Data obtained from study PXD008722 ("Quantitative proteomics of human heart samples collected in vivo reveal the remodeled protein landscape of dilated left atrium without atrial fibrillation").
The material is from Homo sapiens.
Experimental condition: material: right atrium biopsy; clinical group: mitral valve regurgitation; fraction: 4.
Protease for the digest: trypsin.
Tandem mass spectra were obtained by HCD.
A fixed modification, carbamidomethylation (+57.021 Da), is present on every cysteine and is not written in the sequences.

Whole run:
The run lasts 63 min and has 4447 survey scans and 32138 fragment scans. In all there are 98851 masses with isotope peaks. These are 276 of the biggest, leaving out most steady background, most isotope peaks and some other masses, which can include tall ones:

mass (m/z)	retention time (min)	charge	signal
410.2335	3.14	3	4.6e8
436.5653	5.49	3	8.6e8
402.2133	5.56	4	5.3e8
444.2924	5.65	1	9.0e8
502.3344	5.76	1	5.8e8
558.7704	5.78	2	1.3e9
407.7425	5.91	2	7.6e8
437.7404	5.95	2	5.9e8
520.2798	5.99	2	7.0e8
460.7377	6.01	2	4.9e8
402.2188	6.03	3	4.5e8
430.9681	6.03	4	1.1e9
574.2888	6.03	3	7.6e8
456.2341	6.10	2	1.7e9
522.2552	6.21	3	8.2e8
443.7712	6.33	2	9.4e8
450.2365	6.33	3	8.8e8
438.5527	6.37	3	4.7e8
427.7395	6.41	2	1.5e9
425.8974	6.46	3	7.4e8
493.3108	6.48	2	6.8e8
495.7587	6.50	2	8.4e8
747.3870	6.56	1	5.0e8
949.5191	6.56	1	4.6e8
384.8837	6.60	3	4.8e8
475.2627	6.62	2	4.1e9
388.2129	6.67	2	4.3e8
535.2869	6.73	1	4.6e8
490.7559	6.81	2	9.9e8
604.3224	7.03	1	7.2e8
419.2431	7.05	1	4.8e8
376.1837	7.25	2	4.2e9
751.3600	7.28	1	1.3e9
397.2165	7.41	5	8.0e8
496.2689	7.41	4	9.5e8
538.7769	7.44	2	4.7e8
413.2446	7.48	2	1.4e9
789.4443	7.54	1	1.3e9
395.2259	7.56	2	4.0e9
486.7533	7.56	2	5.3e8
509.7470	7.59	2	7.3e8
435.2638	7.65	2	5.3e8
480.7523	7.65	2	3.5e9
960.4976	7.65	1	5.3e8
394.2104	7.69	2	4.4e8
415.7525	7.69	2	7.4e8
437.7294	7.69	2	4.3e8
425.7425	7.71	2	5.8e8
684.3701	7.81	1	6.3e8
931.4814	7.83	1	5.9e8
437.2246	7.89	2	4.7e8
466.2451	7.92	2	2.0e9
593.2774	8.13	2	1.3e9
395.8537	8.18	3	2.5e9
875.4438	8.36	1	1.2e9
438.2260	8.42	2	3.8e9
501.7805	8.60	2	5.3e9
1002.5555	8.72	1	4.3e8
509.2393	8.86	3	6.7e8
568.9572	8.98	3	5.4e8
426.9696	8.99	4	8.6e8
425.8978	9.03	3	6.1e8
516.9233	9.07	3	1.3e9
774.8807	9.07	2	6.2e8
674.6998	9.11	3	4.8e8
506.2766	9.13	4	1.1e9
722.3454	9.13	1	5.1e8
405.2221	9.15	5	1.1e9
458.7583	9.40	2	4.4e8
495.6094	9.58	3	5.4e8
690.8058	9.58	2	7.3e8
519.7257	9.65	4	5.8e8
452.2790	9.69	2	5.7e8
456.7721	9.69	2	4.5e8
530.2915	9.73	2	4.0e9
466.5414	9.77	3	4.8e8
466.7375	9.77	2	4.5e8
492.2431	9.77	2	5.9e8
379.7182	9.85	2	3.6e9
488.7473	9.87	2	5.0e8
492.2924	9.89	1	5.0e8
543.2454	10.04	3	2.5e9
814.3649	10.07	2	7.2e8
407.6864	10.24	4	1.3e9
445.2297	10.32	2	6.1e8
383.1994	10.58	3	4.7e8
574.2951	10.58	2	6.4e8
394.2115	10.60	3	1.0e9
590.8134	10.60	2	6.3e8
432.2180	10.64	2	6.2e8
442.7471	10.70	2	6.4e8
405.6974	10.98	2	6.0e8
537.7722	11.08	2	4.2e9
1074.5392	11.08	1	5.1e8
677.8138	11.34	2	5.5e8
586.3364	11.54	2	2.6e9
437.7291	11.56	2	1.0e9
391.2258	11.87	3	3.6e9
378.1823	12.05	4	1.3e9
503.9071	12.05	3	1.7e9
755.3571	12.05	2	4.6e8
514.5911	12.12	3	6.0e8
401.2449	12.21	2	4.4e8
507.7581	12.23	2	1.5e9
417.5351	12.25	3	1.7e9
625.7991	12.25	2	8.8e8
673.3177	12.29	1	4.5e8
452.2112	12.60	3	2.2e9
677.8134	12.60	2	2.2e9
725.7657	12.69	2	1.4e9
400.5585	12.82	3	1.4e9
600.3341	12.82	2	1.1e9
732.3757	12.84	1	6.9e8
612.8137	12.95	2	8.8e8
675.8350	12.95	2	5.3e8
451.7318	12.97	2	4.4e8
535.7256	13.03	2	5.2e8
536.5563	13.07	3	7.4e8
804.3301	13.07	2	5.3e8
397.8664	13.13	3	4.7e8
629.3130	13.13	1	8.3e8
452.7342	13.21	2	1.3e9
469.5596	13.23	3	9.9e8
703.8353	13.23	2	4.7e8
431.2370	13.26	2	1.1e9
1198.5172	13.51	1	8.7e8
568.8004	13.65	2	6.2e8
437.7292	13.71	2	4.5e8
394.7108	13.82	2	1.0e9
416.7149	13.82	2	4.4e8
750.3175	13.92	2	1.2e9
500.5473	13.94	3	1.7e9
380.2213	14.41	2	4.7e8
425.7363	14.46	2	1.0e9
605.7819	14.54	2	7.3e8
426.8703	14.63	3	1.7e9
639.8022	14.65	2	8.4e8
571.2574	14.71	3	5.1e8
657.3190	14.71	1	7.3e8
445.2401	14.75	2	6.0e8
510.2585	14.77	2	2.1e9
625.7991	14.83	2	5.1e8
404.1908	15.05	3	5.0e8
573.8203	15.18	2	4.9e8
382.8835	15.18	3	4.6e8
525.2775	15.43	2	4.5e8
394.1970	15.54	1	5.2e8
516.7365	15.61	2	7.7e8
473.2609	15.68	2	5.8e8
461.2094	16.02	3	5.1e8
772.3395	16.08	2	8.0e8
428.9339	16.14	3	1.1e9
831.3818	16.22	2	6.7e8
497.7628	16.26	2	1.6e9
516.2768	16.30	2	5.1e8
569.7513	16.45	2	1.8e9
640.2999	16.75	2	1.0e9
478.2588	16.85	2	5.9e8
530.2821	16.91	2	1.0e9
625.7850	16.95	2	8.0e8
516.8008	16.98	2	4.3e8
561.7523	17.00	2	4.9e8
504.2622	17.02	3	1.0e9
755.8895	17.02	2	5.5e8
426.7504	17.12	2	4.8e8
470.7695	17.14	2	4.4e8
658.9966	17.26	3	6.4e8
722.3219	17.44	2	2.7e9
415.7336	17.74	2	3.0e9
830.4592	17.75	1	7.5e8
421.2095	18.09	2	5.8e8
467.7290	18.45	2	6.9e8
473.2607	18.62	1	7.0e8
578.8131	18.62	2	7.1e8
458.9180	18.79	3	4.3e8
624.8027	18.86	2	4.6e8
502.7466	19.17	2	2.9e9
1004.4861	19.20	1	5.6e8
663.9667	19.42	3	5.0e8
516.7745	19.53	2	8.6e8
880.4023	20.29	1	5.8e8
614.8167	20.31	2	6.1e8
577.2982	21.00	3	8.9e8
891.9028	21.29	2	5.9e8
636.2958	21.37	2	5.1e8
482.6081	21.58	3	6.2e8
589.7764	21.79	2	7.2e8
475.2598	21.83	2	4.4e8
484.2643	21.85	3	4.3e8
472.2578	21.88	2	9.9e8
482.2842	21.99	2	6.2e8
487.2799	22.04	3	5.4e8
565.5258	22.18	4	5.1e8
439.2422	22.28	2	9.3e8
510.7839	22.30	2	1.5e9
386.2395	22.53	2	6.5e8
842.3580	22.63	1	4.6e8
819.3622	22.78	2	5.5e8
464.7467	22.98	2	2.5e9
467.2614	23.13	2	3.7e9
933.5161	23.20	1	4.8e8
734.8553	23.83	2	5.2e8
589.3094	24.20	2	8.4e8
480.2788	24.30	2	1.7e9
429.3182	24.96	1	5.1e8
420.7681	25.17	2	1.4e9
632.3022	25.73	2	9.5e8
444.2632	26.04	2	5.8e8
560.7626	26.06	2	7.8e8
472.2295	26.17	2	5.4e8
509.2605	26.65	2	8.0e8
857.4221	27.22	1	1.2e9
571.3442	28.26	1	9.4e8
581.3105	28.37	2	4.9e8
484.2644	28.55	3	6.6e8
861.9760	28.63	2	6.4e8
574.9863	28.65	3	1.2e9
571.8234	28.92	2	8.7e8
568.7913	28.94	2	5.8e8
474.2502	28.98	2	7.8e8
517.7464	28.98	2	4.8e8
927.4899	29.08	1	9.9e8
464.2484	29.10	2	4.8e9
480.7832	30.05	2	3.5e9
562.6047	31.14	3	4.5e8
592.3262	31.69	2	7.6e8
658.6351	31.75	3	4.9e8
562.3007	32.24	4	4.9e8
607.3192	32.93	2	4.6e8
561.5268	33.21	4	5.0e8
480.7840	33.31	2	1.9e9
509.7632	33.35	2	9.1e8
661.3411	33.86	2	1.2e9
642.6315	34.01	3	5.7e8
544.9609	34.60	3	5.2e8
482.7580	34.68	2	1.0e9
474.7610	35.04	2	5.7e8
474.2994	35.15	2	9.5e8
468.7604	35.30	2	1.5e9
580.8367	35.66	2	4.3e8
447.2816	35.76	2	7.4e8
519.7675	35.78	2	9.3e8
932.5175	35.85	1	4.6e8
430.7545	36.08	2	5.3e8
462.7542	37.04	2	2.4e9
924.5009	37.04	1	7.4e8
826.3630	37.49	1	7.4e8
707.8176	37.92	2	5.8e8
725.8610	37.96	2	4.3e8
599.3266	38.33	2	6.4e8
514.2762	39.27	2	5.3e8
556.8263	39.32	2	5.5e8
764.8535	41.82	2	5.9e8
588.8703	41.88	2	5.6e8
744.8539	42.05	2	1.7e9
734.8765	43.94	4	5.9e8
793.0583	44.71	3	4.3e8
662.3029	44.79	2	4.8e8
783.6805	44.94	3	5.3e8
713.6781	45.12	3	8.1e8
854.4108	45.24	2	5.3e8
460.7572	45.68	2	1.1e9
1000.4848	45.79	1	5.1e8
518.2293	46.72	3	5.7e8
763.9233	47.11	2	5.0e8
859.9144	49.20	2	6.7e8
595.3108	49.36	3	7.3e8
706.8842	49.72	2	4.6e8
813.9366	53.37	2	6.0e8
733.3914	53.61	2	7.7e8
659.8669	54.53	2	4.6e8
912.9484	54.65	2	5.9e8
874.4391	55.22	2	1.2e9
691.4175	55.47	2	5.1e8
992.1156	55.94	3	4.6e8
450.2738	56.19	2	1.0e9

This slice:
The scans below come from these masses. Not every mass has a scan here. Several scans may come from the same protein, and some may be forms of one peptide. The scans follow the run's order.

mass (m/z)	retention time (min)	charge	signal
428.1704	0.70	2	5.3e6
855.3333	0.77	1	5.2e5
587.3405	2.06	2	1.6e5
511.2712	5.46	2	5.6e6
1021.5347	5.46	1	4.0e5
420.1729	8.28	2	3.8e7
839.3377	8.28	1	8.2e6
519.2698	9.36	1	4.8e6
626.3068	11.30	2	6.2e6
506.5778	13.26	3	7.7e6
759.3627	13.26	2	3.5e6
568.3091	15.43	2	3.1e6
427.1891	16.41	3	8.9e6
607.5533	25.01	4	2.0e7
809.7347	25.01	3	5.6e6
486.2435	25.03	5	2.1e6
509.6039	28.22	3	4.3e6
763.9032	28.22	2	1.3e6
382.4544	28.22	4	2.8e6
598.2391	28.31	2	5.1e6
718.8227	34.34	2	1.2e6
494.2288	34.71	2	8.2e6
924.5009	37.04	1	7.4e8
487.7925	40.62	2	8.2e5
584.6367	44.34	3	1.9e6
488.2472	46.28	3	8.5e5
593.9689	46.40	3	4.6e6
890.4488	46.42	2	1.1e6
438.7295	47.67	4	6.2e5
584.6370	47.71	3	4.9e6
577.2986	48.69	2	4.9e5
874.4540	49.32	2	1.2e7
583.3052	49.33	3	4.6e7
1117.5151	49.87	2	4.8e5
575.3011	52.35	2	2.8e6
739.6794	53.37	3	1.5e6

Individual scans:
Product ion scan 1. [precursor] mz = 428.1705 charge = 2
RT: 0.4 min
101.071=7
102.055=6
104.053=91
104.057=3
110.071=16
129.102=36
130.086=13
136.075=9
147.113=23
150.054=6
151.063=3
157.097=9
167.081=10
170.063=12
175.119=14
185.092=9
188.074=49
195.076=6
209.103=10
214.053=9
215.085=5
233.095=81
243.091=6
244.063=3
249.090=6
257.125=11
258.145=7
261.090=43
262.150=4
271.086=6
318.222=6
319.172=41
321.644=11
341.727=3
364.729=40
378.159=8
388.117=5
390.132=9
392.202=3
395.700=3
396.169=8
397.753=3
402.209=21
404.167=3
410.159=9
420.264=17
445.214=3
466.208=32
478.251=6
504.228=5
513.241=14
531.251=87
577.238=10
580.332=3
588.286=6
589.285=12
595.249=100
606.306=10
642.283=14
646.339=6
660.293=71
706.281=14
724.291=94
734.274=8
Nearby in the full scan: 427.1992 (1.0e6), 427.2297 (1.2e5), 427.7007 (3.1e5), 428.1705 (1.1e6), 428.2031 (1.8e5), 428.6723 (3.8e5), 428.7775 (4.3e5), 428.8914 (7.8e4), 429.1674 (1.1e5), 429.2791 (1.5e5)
Assignment: MEEM(ox)GSR (prob. 0.99)
From: Apolipoprotein E (APOE, P02649)
Annotated peaks:
102.055,immonium E
104.053,immonium M
175.119,y1
233.095,a2
261.090,b2
262.150,y2
319.172,y3
390.132,b3
396.169,precursor-64^2
402.209,y4-64
466.208,y4
531.251,y5-64
577.238,y5-18
595.249,y5
660.293,y6-64
706.281,y6-18
724.291,y6

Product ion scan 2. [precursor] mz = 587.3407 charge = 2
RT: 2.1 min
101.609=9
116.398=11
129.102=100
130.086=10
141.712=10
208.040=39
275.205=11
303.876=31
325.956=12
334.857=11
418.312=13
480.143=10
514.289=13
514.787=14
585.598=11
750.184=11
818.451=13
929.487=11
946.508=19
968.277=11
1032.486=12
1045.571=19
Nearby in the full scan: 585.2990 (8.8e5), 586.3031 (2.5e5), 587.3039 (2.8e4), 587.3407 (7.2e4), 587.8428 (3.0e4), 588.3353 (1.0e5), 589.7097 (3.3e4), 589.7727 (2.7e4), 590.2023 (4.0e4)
Assignment: KVQSATHFKK (prob. 0.99)
From: Vacuolar protein sorting-associated protein 4A (VPS4A, Q9UN37) (or a close relative)
Annotated peaks:
129.102,y1-18
130.086,y1-17
275.205,y2
514.289,b5
514.787,y9-17^2
818.451,y7
929.487,y8-17
946.508,y8
1045.571,y9

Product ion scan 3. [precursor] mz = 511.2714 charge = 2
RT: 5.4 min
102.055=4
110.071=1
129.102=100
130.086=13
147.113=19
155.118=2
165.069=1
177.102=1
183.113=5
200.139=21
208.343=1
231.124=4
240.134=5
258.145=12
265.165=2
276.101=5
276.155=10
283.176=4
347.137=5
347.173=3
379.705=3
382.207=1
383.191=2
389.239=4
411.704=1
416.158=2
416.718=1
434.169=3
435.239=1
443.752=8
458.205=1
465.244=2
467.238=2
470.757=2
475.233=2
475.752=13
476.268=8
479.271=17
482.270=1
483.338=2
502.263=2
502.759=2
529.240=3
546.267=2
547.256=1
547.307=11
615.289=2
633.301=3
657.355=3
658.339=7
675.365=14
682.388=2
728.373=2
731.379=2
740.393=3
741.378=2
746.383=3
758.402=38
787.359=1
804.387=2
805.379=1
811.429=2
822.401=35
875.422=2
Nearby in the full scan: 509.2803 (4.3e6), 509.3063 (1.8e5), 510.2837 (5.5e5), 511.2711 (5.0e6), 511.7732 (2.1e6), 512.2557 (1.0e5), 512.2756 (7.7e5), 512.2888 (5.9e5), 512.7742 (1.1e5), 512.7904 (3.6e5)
Assignment: AKM(ox)QASIEK (prob. 0.99)
From: Nucleophosmin (NPM1, P06748)
Annotated peaks:
102.055,immonium E
129.102,y1-18
130.086,y1-17
147.113,y1
183.113,b2-17
200.139,b2
258.145,y2-18
276.101,int M(ox)Q
276.155,y2
283.176,b3-64
347.137,int M(ox)QA
347.173,b3
379.705,y7-64^2
389.239,y3
411.704,y7^2
434.169,int M(ox)QAS
443.752,y8-64^2
458.205,b4-17
467.238,y8-17^2
475.233,b4
475.752,y8^2
476.268,y4
479.271,precursor-64^2
482.270,b5-64
502.263,precursor-18^2
502.759,precursor-17^2
529.240,b5-17
546.267,b5
547.307,y5
615.289,b6-18
633.301,b6
657.355,y6-18
658.339,y6-17
675.365,y6
682.388,b7-64
728.373,b7-18
746.383,b7
758.402,y7-64
804.387,y7-18
805.379,y7-17
811.429,b8-64
822.401,y7
875.422,b8

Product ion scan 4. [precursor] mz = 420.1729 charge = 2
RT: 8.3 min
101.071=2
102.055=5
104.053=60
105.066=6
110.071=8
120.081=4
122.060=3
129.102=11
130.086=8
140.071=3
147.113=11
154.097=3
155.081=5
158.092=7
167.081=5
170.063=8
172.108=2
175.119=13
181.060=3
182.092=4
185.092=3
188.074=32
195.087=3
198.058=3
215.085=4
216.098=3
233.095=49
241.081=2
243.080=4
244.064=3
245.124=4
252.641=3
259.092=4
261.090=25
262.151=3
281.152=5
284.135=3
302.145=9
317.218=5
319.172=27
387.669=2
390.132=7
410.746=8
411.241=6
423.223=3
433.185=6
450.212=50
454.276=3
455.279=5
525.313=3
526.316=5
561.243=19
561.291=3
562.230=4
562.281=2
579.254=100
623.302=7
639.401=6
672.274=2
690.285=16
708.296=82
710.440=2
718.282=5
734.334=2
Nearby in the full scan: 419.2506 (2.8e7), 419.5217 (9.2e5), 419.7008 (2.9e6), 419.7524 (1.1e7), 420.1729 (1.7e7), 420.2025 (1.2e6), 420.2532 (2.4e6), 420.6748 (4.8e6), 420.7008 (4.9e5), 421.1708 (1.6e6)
Compared with scan 1, the neutral mass is about 16.00 Da lighter. Shared peaks include that scan's b2, b3, y1, y2 and y3. Shifted by that mass: scan 1's y4 to 450.212, y5 to 579.254, y6 to 708.296.
Assignment: MEEMGSR (prob. 0.99)
From: Apolipoprotein E (APOE, P02649)
Annotated peaks:
102.055,immonium E
104.053,immonium M
158.092,y1-17
175.119,y1
233.095,a2
241.081,int EE-18
243.080,b2-18
245.124,y2-17
259.092,int EE
261.090,b2
262.151,y2
302.145,y3-17
319.172,y3
390.132,b3
433.185,y4-17
450.212,y4
561.243,y5-18
562.230,y5-17
579.254,y5
690.285,y6-18
708.296,y6

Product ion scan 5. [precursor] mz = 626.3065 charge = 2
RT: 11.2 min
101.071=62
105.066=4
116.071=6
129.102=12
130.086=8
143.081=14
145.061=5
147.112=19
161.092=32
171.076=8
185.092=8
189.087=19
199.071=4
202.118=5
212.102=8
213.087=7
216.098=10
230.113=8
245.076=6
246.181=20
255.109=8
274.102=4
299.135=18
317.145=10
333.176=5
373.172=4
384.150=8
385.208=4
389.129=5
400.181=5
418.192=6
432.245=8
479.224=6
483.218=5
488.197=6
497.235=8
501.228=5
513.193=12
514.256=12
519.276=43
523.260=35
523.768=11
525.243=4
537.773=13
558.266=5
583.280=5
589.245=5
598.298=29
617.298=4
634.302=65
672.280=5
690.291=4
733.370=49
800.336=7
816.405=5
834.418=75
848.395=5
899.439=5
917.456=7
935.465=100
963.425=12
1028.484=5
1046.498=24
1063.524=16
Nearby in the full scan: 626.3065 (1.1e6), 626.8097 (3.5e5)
Assignment: TSQTTVDSGEVK (prob. 0.99)
From: Ubiquinone biosynthesis O-methyltransferase, mitochondrial (COQ3, Q9NZJ6)
Annotated peaks:
101.071,immonium Q
129.102,y1-18
130.086,y1-17
145.061,int SG
147.112,y1
161.092,a2
171.076,b2-18
189.087,b2
202.118,int QT-28
212.102,int QT-18
216.098,int SQ
230.113,int QT
246.181,y2
274.102,int SGE
299.135,b3-18
317.145,b3
373.172,int SGEV
389.129,int DSGE
400.181,b4-18
418.192,b4
432.245,y4
501.228,b5-18
519.276,y5
523.260,y10-18^2
617.298,precursor-18^2
634.302,y6
733.370,y7
816.405,y8-18
834.418,y8
917.456,y9-18
935.465,y9
1046.498,y10-17
1063.524,y10

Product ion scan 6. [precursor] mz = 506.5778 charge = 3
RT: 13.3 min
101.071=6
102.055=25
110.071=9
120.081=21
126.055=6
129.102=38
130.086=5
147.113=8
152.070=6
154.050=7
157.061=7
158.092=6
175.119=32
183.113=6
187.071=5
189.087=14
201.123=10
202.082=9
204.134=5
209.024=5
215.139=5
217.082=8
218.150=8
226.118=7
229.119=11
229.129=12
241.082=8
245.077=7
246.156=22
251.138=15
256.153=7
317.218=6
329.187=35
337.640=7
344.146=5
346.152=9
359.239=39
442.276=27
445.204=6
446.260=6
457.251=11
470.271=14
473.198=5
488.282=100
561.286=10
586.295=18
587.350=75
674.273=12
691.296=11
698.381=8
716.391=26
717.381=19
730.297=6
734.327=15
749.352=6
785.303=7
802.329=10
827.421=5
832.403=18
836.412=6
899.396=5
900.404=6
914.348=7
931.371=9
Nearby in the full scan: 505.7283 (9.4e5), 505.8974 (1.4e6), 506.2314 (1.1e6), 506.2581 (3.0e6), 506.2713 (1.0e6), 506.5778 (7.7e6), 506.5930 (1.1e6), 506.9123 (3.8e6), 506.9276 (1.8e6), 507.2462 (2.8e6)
Assignment: SNKDGGN(deam)QEVEIAR (prob. 0.90)
From: cAMP-dependent protein kinase type II-alpha regulatory subunit (PRKAR2A, P13861)
Annotated peaks:
101.071,immonium Q
102.055,immonium E
158.092,y1-17
175.119,y1
201.123,int EV-28
202.082,b2
229.119,int EV
229.129,y2-17
246.156,y2
337.640,b7^2
359.239,y3
445.204,b4
470.271,y4-18
488.282,y4
587.350,y5
674.273,b7
698.381,y6-18
716.391,y6
785.303,b8-17
802.329,b8
827.421,y7-17
914.348,b9-17
931.371,b9

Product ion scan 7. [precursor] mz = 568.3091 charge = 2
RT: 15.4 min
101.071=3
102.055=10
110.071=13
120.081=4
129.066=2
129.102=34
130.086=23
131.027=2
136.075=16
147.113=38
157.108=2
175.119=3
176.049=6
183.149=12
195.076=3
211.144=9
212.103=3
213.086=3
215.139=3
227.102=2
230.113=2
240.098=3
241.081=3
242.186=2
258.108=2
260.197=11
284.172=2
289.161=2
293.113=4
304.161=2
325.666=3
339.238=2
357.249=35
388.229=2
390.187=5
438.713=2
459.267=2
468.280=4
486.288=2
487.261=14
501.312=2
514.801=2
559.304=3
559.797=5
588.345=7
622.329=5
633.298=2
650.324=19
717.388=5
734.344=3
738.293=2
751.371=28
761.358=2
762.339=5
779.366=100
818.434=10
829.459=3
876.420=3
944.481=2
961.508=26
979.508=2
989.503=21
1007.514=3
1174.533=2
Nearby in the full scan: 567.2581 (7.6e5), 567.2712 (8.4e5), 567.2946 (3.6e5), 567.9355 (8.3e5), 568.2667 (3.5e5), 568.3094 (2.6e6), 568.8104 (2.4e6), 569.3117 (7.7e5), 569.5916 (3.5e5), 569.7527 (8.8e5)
Assignment: RSGSVYEPLK (prob. 0.99)
From: Phosphorylase b kinase regulatory subunit beta (PHKB, Q93100)
Annotated peaks:
102.055,immonium E
129.102,y1-18
130.086,y1-17
136.075,immonium Y
147.113,y1
183.149,int PL-28
211.144,int PL
227.102,int EP
242.186,y2-18
260.197,y2
293.113,int YE
325.666,b6^2
339.238,y3-18
357.249,y3
390.187,b7^2
438.713,b8^2
459.267,a5
468.280,y4-18
486.288,y4
487.261,b5
559.304,precursor-18^2
559.797,precursor-17^2
622.329,a6
633.298,b6-17
650.324,b6
751.371,a7
761.358,b7-18
762.339,b7-17
779.366,b7
818.434,y7-17
876.420,b8
961.508,a9
979.508,y9
989.503,b9

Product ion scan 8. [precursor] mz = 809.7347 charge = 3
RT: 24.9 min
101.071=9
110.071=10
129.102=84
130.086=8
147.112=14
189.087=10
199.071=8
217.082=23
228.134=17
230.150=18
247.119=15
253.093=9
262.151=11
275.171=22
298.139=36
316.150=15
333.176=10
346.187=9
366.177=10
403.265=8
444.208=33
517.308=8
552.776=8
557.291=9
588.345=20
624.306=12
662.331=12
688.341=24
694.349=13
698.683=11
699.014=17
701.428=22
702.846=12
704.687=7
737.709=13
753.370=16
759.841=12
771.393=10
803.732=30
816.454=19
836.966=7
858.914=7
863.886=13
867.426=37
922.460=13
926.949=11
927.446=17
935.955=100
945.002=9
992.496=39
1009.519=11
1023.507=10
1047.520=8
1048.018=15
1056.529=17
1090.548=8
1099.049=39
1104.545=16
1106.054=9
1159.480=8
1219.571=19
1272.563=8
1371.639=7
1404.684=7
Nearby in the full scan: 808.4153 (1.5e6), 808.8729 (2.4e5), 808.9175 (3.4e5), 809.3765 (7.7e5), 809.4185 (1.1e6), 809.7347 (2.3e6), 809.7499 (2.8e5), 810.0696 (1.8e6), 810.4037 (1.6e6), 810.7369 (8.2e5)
Assignment: DTVQIHDITGKDCQDIANKGAK (prob. 0.99)
From: Fibrinogen gamma chain (FGG, P02679)
Annotated peaks:
101.071,immonium Q
110.071,immonium H
129.102,y1-18
130.086,y1-17
147.112,y1
189.087,a2
199.071,b2-18
217.082,b2
228.134,int VQ
253.093,int HD
275.171,y3
298.139,b3-18
316.150,b3
366.177,int IHD
403.265,y4
444.208,b4
517.308,y5
552.776,y10^2
557.291,b5
588.345,y6
662.331,b12^2
694.349,b6
701.428,y7
702.846,y13^2
704.687,y19^3
737.709,y20^3
753.370,y14^2
771.393,y21^3
803.732,precursor-18^3
816.454,y8
858.914,y16-17^2
863.886,b15^2
867.426,y16^2
922.460,b8
926.949,y17-18^2
927.446,y17-17^2
935.955,y17^2
992.496,y18^2
1023.507,b9
1047.520,y19-18^2
1048.018,y19-17^2
1056.529,y19^2
1104.545,y10
1106.054,y20^2
1219.571,y11
1404.684,y13

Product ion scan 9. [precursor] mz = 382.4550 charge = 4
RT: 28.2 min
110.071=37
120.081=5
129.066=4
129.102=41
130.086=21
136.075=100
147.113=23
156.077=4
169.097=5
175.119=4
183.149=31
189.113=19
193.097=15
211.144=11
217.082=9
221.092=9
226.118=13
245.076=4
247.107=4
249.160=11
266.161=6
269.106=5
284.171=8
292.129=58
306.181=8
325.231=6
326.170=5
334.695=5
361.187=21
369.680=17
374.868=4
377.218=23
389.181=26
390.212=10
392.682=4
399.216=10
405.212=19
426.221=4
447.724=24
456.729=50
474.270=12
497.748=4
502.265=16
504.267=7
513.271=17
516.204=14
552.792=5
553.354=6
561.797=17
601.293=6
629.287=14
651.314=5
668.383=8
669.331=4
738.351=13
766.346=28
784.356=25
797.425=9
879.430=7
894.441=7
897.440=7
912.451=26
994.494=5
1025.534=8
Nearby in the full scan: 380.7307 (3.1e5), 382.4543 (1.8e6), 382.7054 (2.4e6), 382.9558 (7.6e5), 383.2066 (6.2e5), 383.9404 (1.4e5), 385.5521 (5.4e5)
Assignment: AGYIPIDEDRLHK (prob. 0.99)
From: Beta-sarcoglycan (SGCB, Q16585)
Annotated peaks:
110.071,immonium H
129.066,b2
129.102,y1-18
130.086,y1-17
136.075,immonium Y
147.113,y1
183.149,int IP-28
193.097,int GY-28
211.144,int IP
217.082,int DE-28
221.092,int GY
245.076,int DE
266.161,y2-18
284.171,y2
292.129,b3
326.170,int PID
334.695,y5^2
374.868,y9^3
377.218,a4
390.212,y6-18^2
399.216,y6^2
405.212,b4
447.724,y7-18^2
456.729,y7^2
474.270,a5
502.265,b5
504.267,y8-18^2
513.271,y8^2
516.204,int DEDR
552.792,y9-18^2
553.354,y4
561.797,y9^2
668.383,y5
797.425,y6
894.441,y7-18
912.451,y7
1025.534,y8

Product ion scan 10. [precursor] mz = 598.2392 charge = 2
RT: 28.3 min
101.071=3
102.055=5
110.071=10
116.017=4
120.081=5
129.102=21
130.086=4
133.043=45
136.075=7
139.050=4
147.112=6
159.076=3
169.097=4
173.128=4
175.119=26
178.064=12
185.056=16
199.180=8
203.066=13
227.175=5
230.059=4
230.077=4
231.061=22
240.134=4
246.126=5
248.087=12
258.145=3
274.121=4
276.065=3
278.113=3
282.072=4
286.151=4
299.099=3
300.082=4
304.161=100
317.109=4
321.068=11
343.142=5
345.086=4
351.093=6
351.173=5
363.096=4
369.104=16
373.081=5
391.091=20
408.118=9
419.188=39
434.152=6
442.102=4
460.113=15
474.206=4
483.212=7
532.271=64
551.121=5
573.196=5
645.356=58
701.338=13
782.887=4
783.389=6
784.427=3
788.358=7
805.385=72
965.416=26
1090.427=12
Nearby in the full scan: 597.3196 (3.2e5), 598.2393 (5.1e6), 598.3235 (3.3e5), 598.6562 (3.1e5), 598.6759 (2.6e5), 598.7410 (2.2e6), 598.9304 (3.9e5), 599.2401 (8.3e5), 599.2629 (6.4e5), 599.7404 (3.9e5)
Assignment: DN(deam)CCILDER (prob. 0.98)
From: Fibrinogen gamma chain (FGG, P02679)
Annotated peaks:
102.055,immonium E
133.043,immonium C(cam)
175.119,y1
199.180,int IL-28
203.066,a2
227.175,int IL
231.061,b2
246.126,int CI-28
274.121,int CI
276.065,int N(deam)C
286.151,y2-18
304.161,y2
321.068,int CC
363.096,a3
373.081,b3-18
391.091,b3
419.188,y3
434.152,int CCI
474.206,y7-18^2
483.212,y7^2
532.271,y4
551.121,b4
645.356,y5
788.358,y6-17
805.385,y6
965.416,y7

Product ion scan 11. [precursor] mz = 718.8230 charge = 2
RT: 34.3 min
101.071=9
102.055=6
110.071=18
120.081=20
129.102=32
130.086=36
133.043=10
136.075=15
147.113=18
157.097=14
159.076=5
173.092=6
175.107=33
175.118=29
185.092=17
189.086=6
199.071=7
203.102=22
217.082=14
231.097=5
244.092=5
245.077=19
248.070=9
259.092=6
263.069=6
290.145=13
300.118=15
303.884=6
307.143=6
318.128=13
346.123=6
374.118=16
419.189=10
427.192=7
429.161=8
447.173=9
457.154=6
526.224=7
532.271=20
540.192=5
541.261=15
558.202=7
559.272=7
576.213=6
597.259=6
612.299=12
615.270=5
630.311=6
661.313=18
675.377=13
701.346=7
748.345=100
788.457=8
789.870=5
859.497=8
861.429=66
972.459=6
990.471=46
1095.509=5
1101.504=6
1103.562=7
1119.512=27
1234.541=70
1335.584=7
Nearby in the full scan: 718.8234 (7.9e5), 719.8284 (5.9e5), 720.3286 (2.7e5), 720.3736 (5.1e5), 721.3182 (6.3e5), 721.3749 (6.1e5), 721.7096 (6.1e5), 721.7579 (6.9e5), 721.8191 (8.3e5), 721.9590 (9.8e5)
Assignment: TTDEELSELEDR (prob. 0.99)
From: Melanophilin (MLPH, Q9BV36)
Annotated peaks:
102.055,immonium E
175.107,a2
175.118,y1
185.092,b2-18
189.086,int TD-28
199.071,int TD-18
203.102,b2
217.082,int TD
231.097,int EE-28
245.077,int DE
259.092,int EE
290.145,y2
300.118,b3-18
318.128,b3
346.123,int TDE
374.118,int DEE
419.189,y3
429.161,b4-18
447.173,b4
532.271,y4
558.202,b5-18
576.213,b5
661.313,y5
748.345,y6
861.429,y7
972.459,y8-18
990.471,y8
1101.504,y9-18
1119.512,y9
1234.541,y10
1335.584,y11

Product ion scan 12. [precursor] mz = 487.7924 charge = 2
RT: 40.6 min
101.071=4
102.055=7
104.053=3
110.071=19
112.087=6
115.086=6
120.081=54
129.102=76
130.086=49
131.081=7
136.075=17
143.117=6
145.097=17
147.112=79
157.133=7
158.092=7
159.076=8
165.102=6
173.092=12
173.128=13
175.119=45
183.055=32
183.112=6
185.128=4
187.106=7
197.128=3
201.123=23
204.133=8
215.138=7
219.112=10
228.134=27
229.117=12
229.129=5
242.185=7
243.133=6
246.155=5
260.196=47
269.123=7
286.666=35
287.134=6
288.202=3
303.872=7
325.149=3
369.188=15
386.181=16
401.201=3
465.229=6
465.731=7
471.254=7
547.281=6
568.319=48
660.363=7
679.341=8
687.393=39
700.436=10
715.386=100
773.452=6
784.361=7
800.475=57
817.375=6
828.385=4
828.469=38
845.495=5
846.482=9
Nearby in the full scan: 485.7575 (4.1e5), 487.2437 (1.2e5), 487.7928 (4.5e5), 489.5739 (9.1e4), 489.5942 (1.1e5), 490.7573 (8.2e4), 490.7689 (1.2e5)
Assignment: (ac)-AARVGAFLK (prob. 0.35)
From: NADH dehydrogenase [ubiquinone] 1 alpha subcomplex subunit 3 (NDUFA3, O95167), if the peptide is right
Annotated peaks:
112.087,immonium R-17
120.081,immonium F
129.102,y1-18
130.086,y1-17
147.112,y1
228.134,int VGA
242.185,y2-18
260.196,y2
568.319,b6
687.393,a7
715.386,b7
800.475,a8
828.469,b8

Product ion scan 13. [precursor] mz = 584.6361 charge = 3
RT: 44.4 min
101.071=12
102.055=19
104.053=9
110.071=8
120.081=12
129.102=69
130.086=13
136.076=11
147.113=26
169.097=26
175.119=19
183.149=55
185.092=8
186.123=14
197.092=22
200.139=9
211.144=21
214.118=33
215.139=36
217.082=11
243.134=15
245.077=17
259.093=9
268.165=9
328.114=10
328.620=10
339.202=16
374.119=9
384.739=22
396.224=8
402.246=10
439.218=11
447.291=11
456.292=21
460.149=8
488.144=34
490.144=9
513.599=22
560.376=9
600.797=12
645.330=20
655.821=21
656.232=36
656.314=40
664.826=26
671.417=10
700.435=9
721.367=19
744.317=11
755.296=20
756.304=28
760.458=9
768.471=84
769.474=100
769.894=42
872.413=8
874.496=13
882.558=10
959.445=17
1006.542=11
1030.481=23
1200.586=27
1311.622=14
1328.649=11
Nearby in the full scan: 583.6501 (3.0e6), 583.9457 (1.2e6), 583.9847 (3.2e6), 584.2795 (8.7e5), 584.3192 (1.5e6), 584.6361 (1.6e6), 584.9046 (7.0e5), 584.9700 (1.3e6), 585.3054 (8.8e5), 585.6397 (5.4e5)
Assignment: VNPIQGLASKW(kyn)DYEK (prob. 0.90)
From: Cytochrome c oxidase subunit 4 isoform 1, mitochondrial (COX4I1, P13073)
Annotated peaks:
101.071,immonium Q
102.055,immonium E
129.102,y1-18
130.086,y1-17
136.076,immonium Y
147.113,y1
186.123,a2
197.092,b2-17
214.118,b2
339.202,int PIQ
396.224,int PIQG
439.218,y3
513.599,y13^3
600.797,y10^2
655.821,y11-18^2
656.314,y11-17^2
664.826,y11^2
721.367,y12^2
744.317,y5
769.894,y13^2
872.413,y6
959.445,y7
1030.481,y8
1200.586,y10
1311.622,y11-17
1328.649,y11

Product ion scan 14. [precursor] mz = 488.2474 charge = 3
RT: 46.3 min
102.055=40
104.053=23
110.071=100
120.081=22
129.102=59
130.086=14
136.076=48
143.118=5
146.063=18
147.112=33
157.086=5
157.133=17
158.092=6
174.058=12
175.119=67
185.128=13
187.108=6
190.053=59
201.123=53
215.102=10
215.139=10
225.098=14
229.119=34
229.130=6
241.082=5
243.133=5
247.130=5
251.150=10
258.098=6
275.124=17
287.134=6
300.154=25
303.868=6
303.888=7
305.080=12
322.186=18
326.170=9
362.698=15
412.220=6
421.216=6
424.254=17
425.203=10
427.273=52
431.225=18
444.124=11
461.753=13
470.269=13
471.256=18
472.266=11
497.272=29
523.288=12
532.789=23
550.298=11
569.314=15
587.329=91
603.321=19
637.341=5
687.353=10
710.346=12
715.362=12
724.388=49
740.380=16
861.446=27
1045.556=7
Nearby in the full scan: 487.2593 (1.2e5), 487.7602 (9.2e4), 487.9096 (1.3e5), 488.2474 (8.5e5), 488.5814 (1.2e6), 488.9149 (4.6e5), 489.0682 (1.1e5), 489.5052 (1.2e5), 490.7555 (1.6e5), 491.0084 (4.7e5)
Assignment: not identified

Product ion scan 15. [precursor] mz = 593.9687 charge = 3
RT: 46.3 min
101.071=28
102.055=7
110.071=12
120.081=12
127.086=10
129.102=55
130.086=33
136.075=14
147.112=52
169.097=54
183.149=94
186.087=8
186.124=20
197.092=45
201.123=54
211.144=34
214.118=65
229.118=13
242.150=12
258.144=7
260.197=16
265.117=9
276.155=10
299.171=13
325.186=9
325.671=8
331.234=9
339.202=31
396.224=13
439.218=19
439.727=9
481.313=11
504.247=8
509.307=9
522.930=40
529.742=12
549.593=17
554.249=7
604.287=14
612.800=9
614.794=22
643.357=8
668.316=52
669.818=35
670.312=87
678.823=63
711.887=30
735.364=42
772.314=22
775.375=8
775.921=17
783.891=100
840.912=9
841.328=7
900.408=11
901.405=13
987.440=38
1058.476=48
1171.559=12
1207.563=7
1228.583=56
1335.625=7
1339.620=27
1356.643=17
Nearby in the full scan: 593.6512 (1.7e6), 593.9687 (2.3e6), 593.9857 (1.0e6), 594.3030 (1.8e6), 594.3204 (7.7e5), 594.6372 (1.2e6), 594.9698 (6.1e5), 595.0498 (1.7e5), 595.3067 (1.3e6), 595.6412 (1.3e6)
Against scan 13, this peptide measures about 28.00 Da heavier. Shared peaks include scan 13's b2, y1 and y3. Moved by the same mass: that scan's y5 to 772.314, y6 to 900.408, y7 to 987.440, y8 to 1058.476, y10 to 1228.583.
Assignment: VNPIQGLASKW(diox)DYEK (prob. 0.90)
From: Cytochrome c oxidase subunit 4 isoform 1, mitochondrial (COX4I1, P13073)
Annotated peaks:
101.071,immonium Q
102.055,immonium E
129.102,y1-18
130.086,y1-17
136.075,immonium Y
147.112,y1
183.149,int PI-28
186.087,int QG
186.124,a2
197.092,b2-17
211.144,int PI
214.118,b2
242.150,int IQ
258.144,y2-18
276.155,y2
299.171,int IQG
325.186,int NPI
339.202,int PIQ
396.224,int PIQG
439.218,y3
509.307,int PIQGL
522.930,y13^3
529.742,y8^2
554.249,y4
614.794,y10^2
669.818,y11-18^2
670.312,y11-17^2
678.823,y11^2
735.364,y12^2
772.314,y5
775.375,y13-17^2
783.891,y13^2
840.912,y14^2
900.408,y6
987.440,y7
1058.476,y8
1171.559,y9
1228.583,y10
1339.620,y11-17
1356.643,y11

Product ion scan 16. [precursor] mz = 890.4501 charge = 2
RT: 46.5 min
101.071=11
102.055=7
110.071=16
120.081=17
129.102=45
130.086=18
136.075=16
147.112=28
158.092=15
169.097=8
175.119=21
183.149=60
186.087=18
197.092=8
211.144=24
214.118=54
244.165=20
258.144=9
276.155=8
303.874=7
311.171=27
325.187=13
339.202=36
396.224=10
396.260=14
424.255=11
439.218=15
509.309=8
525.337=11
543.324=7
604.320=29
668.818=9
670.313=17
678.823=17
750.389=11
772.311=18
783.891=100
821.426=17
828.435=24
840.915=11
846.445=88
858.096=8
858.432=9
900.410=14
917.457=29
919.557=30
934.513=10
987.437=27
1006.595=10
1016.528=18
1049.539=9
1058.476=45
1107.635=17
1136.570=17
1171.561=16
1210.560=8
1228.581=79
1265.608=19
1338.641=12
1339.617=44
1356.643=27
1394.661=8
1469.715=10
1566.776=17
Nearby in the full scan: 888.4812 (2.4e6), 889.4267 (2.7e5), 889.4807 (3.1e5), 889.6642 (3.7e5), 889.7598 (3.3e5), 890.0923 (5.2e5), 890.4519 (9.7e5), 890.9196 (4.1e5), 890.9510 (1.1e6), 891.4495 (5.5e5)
The same neutral mass as scan 15, in a different charge state and at about the same time. The peaks in common include that scan's y7, y8, y9, y10, y11, y11^2, y13^2 and y14^2.
Assignment: VNPIQGLASKW(diox)DYEK (prob. 0.85)
From: Cytochrome c oxidase subunit 4 isoform 1, mitochondrial (COX4I1, P13073)
Annotated peaks:
101.071,immonium Q
102.055,immonium E
129.102,y1-18
130.086,y1-17
136.075,immonium Y
147.112,y1
158.092,int QG-28
183.149,int PI-28
186.087,int QG
197.092,b2-17
211.144,int PI
214.118,b2
258.144,y2-18
276.155,y2
311.171,b3
325.187,int NPI
339.202,int PIQ
396.224,int PIQG
396.260,a4
424.255,b4
439.218,y3
509.309,int PIQGL
670.313,y11-17^2
678.823,y11^2
772.311,y5
783.891,y13^2
840.915,y14^2
900.410,y6
987.437,y7
1058.476,y8
1171.561,y9
1210.560,y10-18
1228.581,y10
1338.641,y11-18
1339.617,y11-17
1356.643,y11
1469.715,y12
1566.776,y13

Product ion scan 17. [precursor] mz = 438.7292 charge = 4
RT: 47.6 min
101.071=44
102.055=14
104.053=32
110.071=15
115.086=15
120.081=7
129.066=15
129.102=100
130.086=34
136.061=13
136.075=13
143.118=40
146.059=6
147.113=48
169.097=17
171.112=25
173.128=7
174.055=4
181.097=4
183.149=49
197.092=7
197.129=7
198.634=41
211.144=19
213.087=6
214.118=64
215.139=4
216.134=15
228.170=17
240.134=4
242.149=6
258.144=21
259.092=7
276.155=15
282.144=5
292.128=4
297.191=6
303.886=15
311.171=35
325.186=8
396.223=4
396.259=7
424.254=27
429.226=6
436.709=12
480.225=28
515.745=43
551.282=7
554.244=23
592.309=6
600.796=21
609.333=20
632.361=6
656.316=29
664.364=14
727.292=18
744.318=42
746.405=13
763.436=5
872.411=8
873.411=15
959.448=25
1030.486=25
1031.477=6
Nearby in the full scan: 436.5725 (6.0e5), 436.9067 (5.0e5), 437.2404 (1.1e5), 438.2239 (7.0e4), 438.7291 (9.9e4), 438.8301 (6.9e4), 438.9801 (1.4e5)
The same neutral mass as scan 13, at another charge, but 3 min later. Shared peaks include scan 13's b2, y1, y5, y6, y7, y8 and y10^2.
Assignment: VNPIQGLASKW(kyn)DYEK (prob. 0.90)
From: Cytochrome c oxidase subunit 4 isoform 1, mitochondrial (COX4I1, P13073)
Annotated peaks:
101.071,immonium Q
102.055,immonium E
129.102,y1-18
130.086,y1-17
136.075,immonium Y
143.118,int GL-28
147.113,y1
171.112,int GL
183.149,int PI-28
197.092,b2-17
211.144,int PI
214.118,b2
216.134,int SK
242.149,int IQ
258.144,y2-18
276.155,y2
311.171,b3
325.186,int NPI
396.223,int PIQG
396.259,a4
424.254,b4
436.709,y6^2
480.225,y7^2
515.745,y8^2
554.244,y4
592.309,b6-17
600.796,y10^2
609.333,b6
656.316,y11-17^2
727.292,y5-17
744.318,y5
872.411,y6
959.448,y7
1030.486,y8

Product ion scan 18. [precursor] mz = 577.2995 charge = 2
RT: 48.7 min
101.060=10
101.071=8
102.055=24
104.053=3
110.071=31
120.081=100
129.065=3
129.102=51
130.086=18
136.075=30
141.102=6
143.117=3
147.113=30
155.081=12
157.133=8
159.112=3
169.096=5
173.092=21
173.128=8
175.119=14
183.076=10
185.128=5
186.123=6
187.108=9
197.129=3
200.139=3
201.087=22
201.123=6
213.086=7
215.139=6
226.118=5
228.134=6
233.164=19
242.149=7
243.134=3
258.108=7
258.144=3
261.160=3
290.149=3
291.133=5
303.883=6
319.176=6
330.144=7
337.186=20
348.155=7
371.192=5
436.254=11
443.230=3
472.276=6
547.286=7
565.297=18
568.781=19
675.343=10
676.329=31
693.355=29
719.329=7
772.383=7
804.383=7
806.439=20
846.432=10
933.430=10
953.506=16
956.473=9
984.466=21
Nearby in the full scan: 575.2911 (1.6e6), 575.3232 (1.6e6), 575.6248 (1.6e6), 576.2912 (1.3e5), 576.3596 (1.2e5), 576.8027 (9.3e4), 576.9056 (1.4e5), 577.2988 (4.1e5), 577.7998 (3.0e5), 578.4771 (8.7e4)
Assignment: EAFLQEVW(kyn)K (prob. 0.90)
From: Valine--tRNA ligase (VARS1, P26640)
Annotated peaks:
101.071,immonium Q
102.055,a1
120.081,immonium F
129.102,y1-18
130.086,y1-17
147.113,y1
173.092,a2
183.076,b2-18
201.087,b2
233.164,int FL-28
242.149,int LQ
258.108,int QE
261.160,int FL
290.149,int VW(kyn)
319.176,y2-18
330.144,b3-18
337.186,y2
348.155,b3
371.192,int LQE
436.254,y3
443.230,b4-18
547.286,y4-18
565.297,y4
568.781,precursor-17^2
675.343,y5-18
676.329,y5-17
693.355,y5
806.439,y6
953.506,y7

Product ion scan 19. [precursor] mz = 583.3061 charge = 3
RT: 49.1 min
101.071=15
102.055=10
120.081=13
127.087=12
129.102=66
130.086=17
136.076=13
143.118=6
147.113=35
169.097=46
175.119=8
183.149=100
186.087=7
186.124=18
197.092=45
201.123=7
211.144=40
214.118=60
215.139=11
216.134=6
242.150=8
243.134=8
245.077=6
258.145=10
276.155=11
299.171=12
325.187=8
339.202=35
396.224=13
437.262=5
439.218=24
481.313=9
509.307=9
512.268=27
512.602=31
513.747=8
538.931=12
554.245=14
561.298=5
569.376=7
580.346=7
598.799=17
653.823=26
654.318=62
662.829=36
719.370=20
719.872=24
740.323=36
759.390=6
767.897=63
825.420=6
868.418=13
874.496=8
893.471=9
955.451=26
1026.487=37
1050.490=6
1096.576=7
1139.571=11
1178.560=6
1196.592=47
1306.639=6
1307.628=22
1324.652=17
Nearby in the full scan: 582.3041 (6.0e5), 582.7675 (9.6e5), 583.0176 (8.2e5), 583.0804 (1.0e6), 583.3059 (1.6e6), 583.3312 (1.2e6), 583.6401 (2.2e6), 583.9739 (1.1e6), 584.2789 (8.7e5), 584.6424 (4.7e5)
Against scan 13, this peptide measures about 3.99 Da lighter. Recurring here: scan 13's b2, y1 and y3. Shifted by that mass: that scan's y5 to 740.323, y6 to 868.418, y7 to 955.451, y8 to 1026.487, y10 to 1196.592.
Assignment: VNPIQGLASKWDYEK (prob. 0.99)
From: Cytochrome c oxidase subunit 4 isoform 1, mitochondrial (COX4I1, P13073)
Annotated peaks:
101.071,immonium Q
102.055,immonium E
129.102,y1-18
130.086,y1-17
136.076,immonium Y
147.113,y1
183.149,int PI-28
186.087,int QG
186.124,a2
197.092,b2-17
211.144,int PI
214.118,b2
216.134,int SK
242.150,int IQ
258.145,y2-18
276.155,y2
299.171,int IQG
325.187,int NPI
339.202,int PIQ
396.224,int PIQG
439.218,y3
509.307,int PIQGL
512.268,y13^3
512.602,y13^3+i
513.747,y8^2
554.245,y4
580.346,int PIQGLA
598.799,y10^2
653.823,y11-18^2
654.318,y11-17^2
662.829,y11^2
719.370,y12^2
719.872,y12^2+i
740.323,y5
759.390,y13-17^2
767.897,y13^2
868.418,y6
955.451,y7
1026.487,y8
1139.571,y9
1196.592,y10
1306.639,y11-18
1307.628,y11-17
1324.652,y11

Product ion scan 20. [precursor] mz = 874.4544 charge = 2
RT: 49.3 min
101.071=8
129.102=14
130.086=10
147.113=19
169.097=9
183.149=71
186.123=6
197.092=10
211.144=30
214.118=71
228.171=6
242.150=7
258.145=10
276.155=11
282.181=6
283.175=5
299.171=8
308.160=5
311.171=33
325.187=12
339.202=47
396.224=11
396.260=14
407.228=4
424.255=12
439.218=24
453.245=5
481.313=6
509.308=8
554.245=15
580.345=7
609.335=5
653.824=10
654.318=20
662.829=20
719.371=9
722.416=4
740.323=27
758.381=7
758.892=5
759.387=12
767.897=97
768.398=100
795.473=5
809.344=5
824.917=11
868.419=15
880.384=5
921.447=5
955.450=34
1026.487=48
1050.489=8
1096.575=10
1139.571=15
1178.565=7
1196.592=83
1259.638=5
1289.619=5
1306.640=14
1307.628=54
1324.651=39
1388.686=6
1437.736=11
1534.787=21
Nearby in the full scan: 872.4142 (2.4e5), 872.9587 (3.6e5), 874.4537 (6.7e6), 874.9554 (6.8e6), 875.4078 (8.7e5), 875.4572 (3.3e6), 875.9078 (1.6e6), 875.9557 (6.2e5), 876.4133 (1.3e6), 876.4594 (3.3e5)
The same neutral mass as scan 19, at another charge and at about the same time. The peaks in common include scan 19's y7, y8, y9, y10, y11, y11^2, y12^2 and y13^2.
Assignment: VNPIQGLASKWDYEK (prob. 0.99)
From: Cytochrome c oxidase subunit 4 isoform 1, mitochondrial (COX4I1, P13073)
Annotated peaks:
101.071,immonium Q
129.102,y1-18
130.086,y1-17
147.113,y1
183.149,int PI-28
186.123,a2
197.092,b2-17
211.144,int PI
214.118,b2
242.150,int IQ
258.145,y2-18
276.155,y2
283.175,a3
299.171,int IQG
311.171,b3
325.187,int NPI
339.202,int PIQ
396.224,int PIQG
396.260,a4
407.228,b4-17
424.255,b4
439.218,y3
453.245,int NPIQ
509.308,int PIQGL
554.245,y4
580.345,int PIQGLA
609.335,b6
653.824,y11-18^2
654.318,y11-17^2
662.829,y11^2
719.371,y12^2
722.416,b7
740.323,y5
758.892,y13-18^2
759.387,y13-17^2
767.897,y13^2
768.398,y13^2+i
824.917,y14^2
868.419,y6
955.450,y7
1026.487,y8
1139.571,y9
1196.592,y10
1306.640,y11-18
1307.628,y11-17
1324.651,y11
1437.736,y12
1534.787,y13

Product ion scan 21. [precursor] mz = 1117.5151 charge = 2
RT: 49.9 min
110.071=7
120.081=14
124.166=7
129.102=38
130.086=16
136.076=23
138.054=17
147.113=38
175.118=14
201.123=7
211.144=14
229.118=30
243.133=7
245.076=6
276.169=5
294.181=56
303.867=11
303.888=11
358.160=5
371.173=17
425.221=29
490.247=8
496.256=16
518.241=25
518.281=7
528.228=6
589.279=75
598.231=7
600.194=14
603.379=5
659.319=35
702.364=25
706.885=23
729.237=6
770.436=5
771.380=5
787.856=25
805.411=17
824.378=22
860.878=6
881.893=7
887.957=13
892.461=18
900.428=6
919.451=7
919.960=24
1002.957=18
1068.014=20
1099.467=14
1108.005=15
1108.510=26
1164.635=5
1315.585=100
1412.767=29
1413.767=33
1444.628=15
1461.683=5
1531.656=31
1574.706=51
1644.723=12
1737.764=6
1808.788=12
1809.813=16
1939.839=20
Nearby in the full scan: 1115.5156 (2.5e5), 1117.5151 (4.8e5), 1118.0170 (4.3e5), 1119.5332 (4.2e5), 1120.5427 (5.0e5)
Assignment: VELEDWNGRTSTADYAMFK picked at isotope +1 (prob. 0.99)
From: Fibrinogen gamma chain (FGG, P02679)
Annotated peaks:
120.081,immonium F
129.102,y1-18
130.086,y1-17
136.076,immonium Y
147.113,y1
201.123,a2
229.118,b2
243.133,int EL
245.076,int ED
276.169,y2-18
294.181,y2
358.160,int LED
425.221,y3
496.256,y4
659.319,y5
787.856,b14^2
824.378,y14^2
860.878,b15-17^2
881.893,y15^2
1002.957,y17^2
1108.005,precursor-18^2
1108.510,precursor-18^2+i
1461.683,y13
1574.706,b14
1737.764,b15
1808.788,b16
1939.839,b17

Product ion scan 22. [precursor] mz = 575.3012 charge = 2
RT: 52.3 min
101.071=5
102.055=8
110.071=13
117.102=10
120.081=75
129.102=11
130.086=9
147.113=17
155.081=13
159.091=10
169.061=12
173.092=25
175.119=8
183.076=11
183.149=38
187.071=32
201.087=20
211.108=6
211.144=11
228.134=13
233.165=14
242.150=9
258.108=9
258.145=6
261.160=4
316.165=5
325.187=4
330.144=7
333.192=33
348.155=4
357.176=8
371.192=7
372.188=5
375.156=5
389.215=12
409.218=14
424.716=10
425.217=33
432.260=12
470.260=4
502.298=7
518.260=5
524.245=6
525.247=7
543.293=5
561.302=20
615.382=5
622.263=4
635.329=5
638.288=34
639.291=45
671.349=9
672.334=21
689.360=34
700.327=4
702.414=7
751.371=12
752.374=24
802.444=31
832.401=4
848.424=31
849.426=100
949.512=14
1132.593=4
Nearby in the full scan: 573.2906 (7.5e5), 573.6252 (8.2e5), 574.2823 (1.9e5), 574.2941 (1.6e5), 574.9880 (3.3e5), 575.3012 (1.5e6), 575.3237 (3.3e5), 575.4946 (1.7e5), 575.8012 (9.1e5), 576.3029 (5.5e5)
Relative to scan 18, this peptide measures about 4.00 Da lighter. Recurring here: that scan's b2, b3 and y1. Shifted by that mass: scan 18's y2 to 333.192, y3 to 432.260, y4 to 561.302, y5 to 689.360, y6 to 802.444.
Assignment: EAFLQEVWK (prob. 0.99)
From: Valine--tRNA ligase (VARS1, P26640)
Annotated peaks:
101.071,immonium Q
102.055,a1
120.081,immonium F
129.102,y1-18
130.086,y1-17
147.113,y1
159.091,immonium W
173.092,a2
183.076,b2-18
201.087,b2
316.165,y2-17
330.144,b3-18
333.192,y2
348.155,b3
357.176,int QEV
371.192,int LQE
432.260,y3
470.260,int LQEV
518.260,int FLQE
543.293,y4-18
561.302,y4
671.349,y5-18
672.334,y5-17
689.360,y5
700.327,b6-18
802.444,y6
949.512,y7
Probable second peptide in the scan: VQLLHSQNTSLINQK, charge 3, m/z 574.99; its peaks: b2 228.134, y3 389.215, y4 502.298, y5 615.382, y6 702.414, y10 1132.593

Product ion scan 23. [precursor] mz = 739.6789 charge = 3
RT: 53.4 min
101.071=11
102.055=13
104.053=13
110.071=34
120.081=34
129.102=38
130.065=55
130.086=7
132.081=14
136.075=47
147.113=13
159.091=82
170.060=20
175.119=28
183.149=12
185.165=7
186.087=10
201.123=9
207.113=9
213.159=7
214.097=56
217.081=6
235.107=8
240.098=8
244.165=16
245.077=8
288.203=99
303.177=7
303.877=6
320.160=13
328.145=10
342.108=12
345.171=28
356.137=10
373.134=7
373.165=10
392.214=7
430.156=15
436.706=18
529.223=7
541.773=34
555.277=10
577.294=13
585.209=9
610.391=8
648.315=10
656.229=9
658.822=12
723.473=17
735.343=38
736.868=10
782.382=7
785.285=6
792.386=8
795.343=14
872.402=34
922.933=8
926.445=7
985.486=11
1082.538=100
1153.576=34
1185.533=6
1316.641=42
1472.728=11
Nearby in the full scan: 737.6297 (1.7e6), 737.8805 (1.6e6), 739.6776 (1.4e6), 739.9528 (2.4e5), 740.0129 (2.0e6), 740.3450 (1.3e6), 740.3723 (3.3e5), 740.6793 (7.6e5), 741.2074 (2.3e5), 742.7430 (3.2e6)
Assignment: WWDEQGVYAPLHSMNDLR (prob. 0.99)
From: Ubiquinone biosynthesis O-methyltransferase, mitochondrial (COQ3, Q9NZJ6)
Annotated peaks:
101.071,immonium Q
102.055,immonium E
104.053,immonium M
110.071,immonium H
136.075,immonium Y
159.091,immonium W
175.119,y1
186.087,int QG
207.113,int YA-28
217.081,int DE-28
235.107,int YA
245.077,int DE
288.203,y2
320.160,int GVY
345.171,a2
356.137,int HSM
373.134,int DEQ
373.165,b2
430.156,int DEQG
436.706,y7^2
541.773,y9^2
577.294,y10^2
648.315,y5
658.822,y11^2
735.343,y6
736.868,y13^2
785.285,b6-17
792.386,y14-17^2
872.402,y7
922.933,y16^2
985.486,y8
1082.538,y9
1153.576,y10
1316.641,y11
1472.728,y13

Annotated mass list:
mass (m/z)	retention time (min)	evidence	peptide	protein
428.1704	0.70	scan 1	MEEM(ox)GSR	APOE
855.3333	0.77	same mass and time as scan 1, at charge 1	MEEM(ox)GSR	APOE
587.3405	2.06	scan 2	KVQSATHFKK	VPS4A (or a close relative)
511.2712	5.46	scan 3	AKM(ox)QASIEK	NPM1
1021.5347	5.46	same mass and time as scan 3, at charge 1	AKM(ox)QASIEK	NPM1
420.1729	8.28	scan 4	MEEMGSR	APOE
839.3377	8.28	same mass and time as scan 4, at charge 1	MEEMGSR	APOE
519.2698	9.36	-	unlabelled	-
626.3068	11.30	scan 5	TSQTTVDSGEVK	COQ3
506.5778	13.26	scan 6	SNKDGGN(deam)QEVEIAR	PRKAR2A
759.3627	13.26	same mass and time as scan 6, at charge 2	SNKDGGN(deam)QEVEIAR	PRKAR2A
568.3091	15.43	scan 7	RSGSVYEPLK	PHKB
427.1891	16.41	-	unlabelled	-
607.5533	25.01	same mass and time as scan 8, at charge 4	DTVQIHDITGKDCQDIANKGAK	FGG
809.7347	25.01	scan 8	DTVQIHDITGKDCQDIANKGAK	FGG
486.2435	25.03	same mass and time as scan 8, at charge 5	DTVQIHDITGKDCQDIANKGAK	FGG
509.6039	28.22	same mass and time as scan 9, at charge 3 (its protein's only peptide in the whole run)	AGYIPIDEDRLHK	SGCB (rests on one peptide)
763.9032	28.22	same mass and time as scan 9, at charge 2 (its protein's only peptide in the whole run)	AGYIPIDEDRLHK	SGCB (rests on one peptide)
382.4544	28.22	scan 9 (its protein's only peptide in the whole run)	AGYIPIDEDRLHK	SGCB (rests on one peptide)
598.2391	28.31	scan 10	DN(deam)CCILDER	FGG
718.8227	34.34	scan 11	TTDEELSELEDR	MLPH
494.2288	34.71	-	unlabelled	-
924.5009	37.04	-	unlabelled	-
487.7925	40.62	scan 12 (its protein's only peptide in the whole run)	(ac)-AARVGAFLK (only a guess)	NDUFA3, if the peptide is right (rests on one peptide)
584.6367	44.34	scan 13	VNPIQGLASKW(kyn)DYEK	COX4I1
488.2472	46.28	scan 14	unlabelled	-
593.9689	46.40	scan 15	VNPIQGLASKW(diox)DYEK	COX4I1
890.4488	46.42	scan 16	VNPIQGLASKW(diox)DYEK	COX4I1
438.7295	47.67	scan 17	VNPIQGLASKW(kyn)DYEK	COX4I1
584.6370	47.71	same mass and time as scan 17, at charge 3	VNPIQGLASKW(kyn)DYEK	COX4I1
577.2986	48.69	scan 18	EAFLQEVW(kyn)K	VARS1
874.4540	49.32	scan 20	VNPIQGLASKWDYEK	COX4I1
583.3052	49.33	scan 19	VNPIQGLASKWDYEK	COX4I1
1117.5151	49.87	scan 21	VELEDWNGRTSTADYAMFK picked at isotope +1	FGG
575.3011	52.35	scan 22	EAFLQEVWK	VARS1
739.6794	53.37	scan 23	WWDEQGVYAPLHSMNDLR	COQ3

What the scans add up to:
- Scans 5 and 23: 2 peptides of Ubiquinone biosynthesis O-methyltransferase, mitochondrial (COQ3, Q9NZJ6). These scans cover residues 87-98 and 107-124 of its 369 residues.
- Scans 8, 10 and 21: 3 peptides of Fibrinogen gamma chain (FGG, P02679). These scans cover residues 32-40, 167-188 and 274-292 of its 453 residues.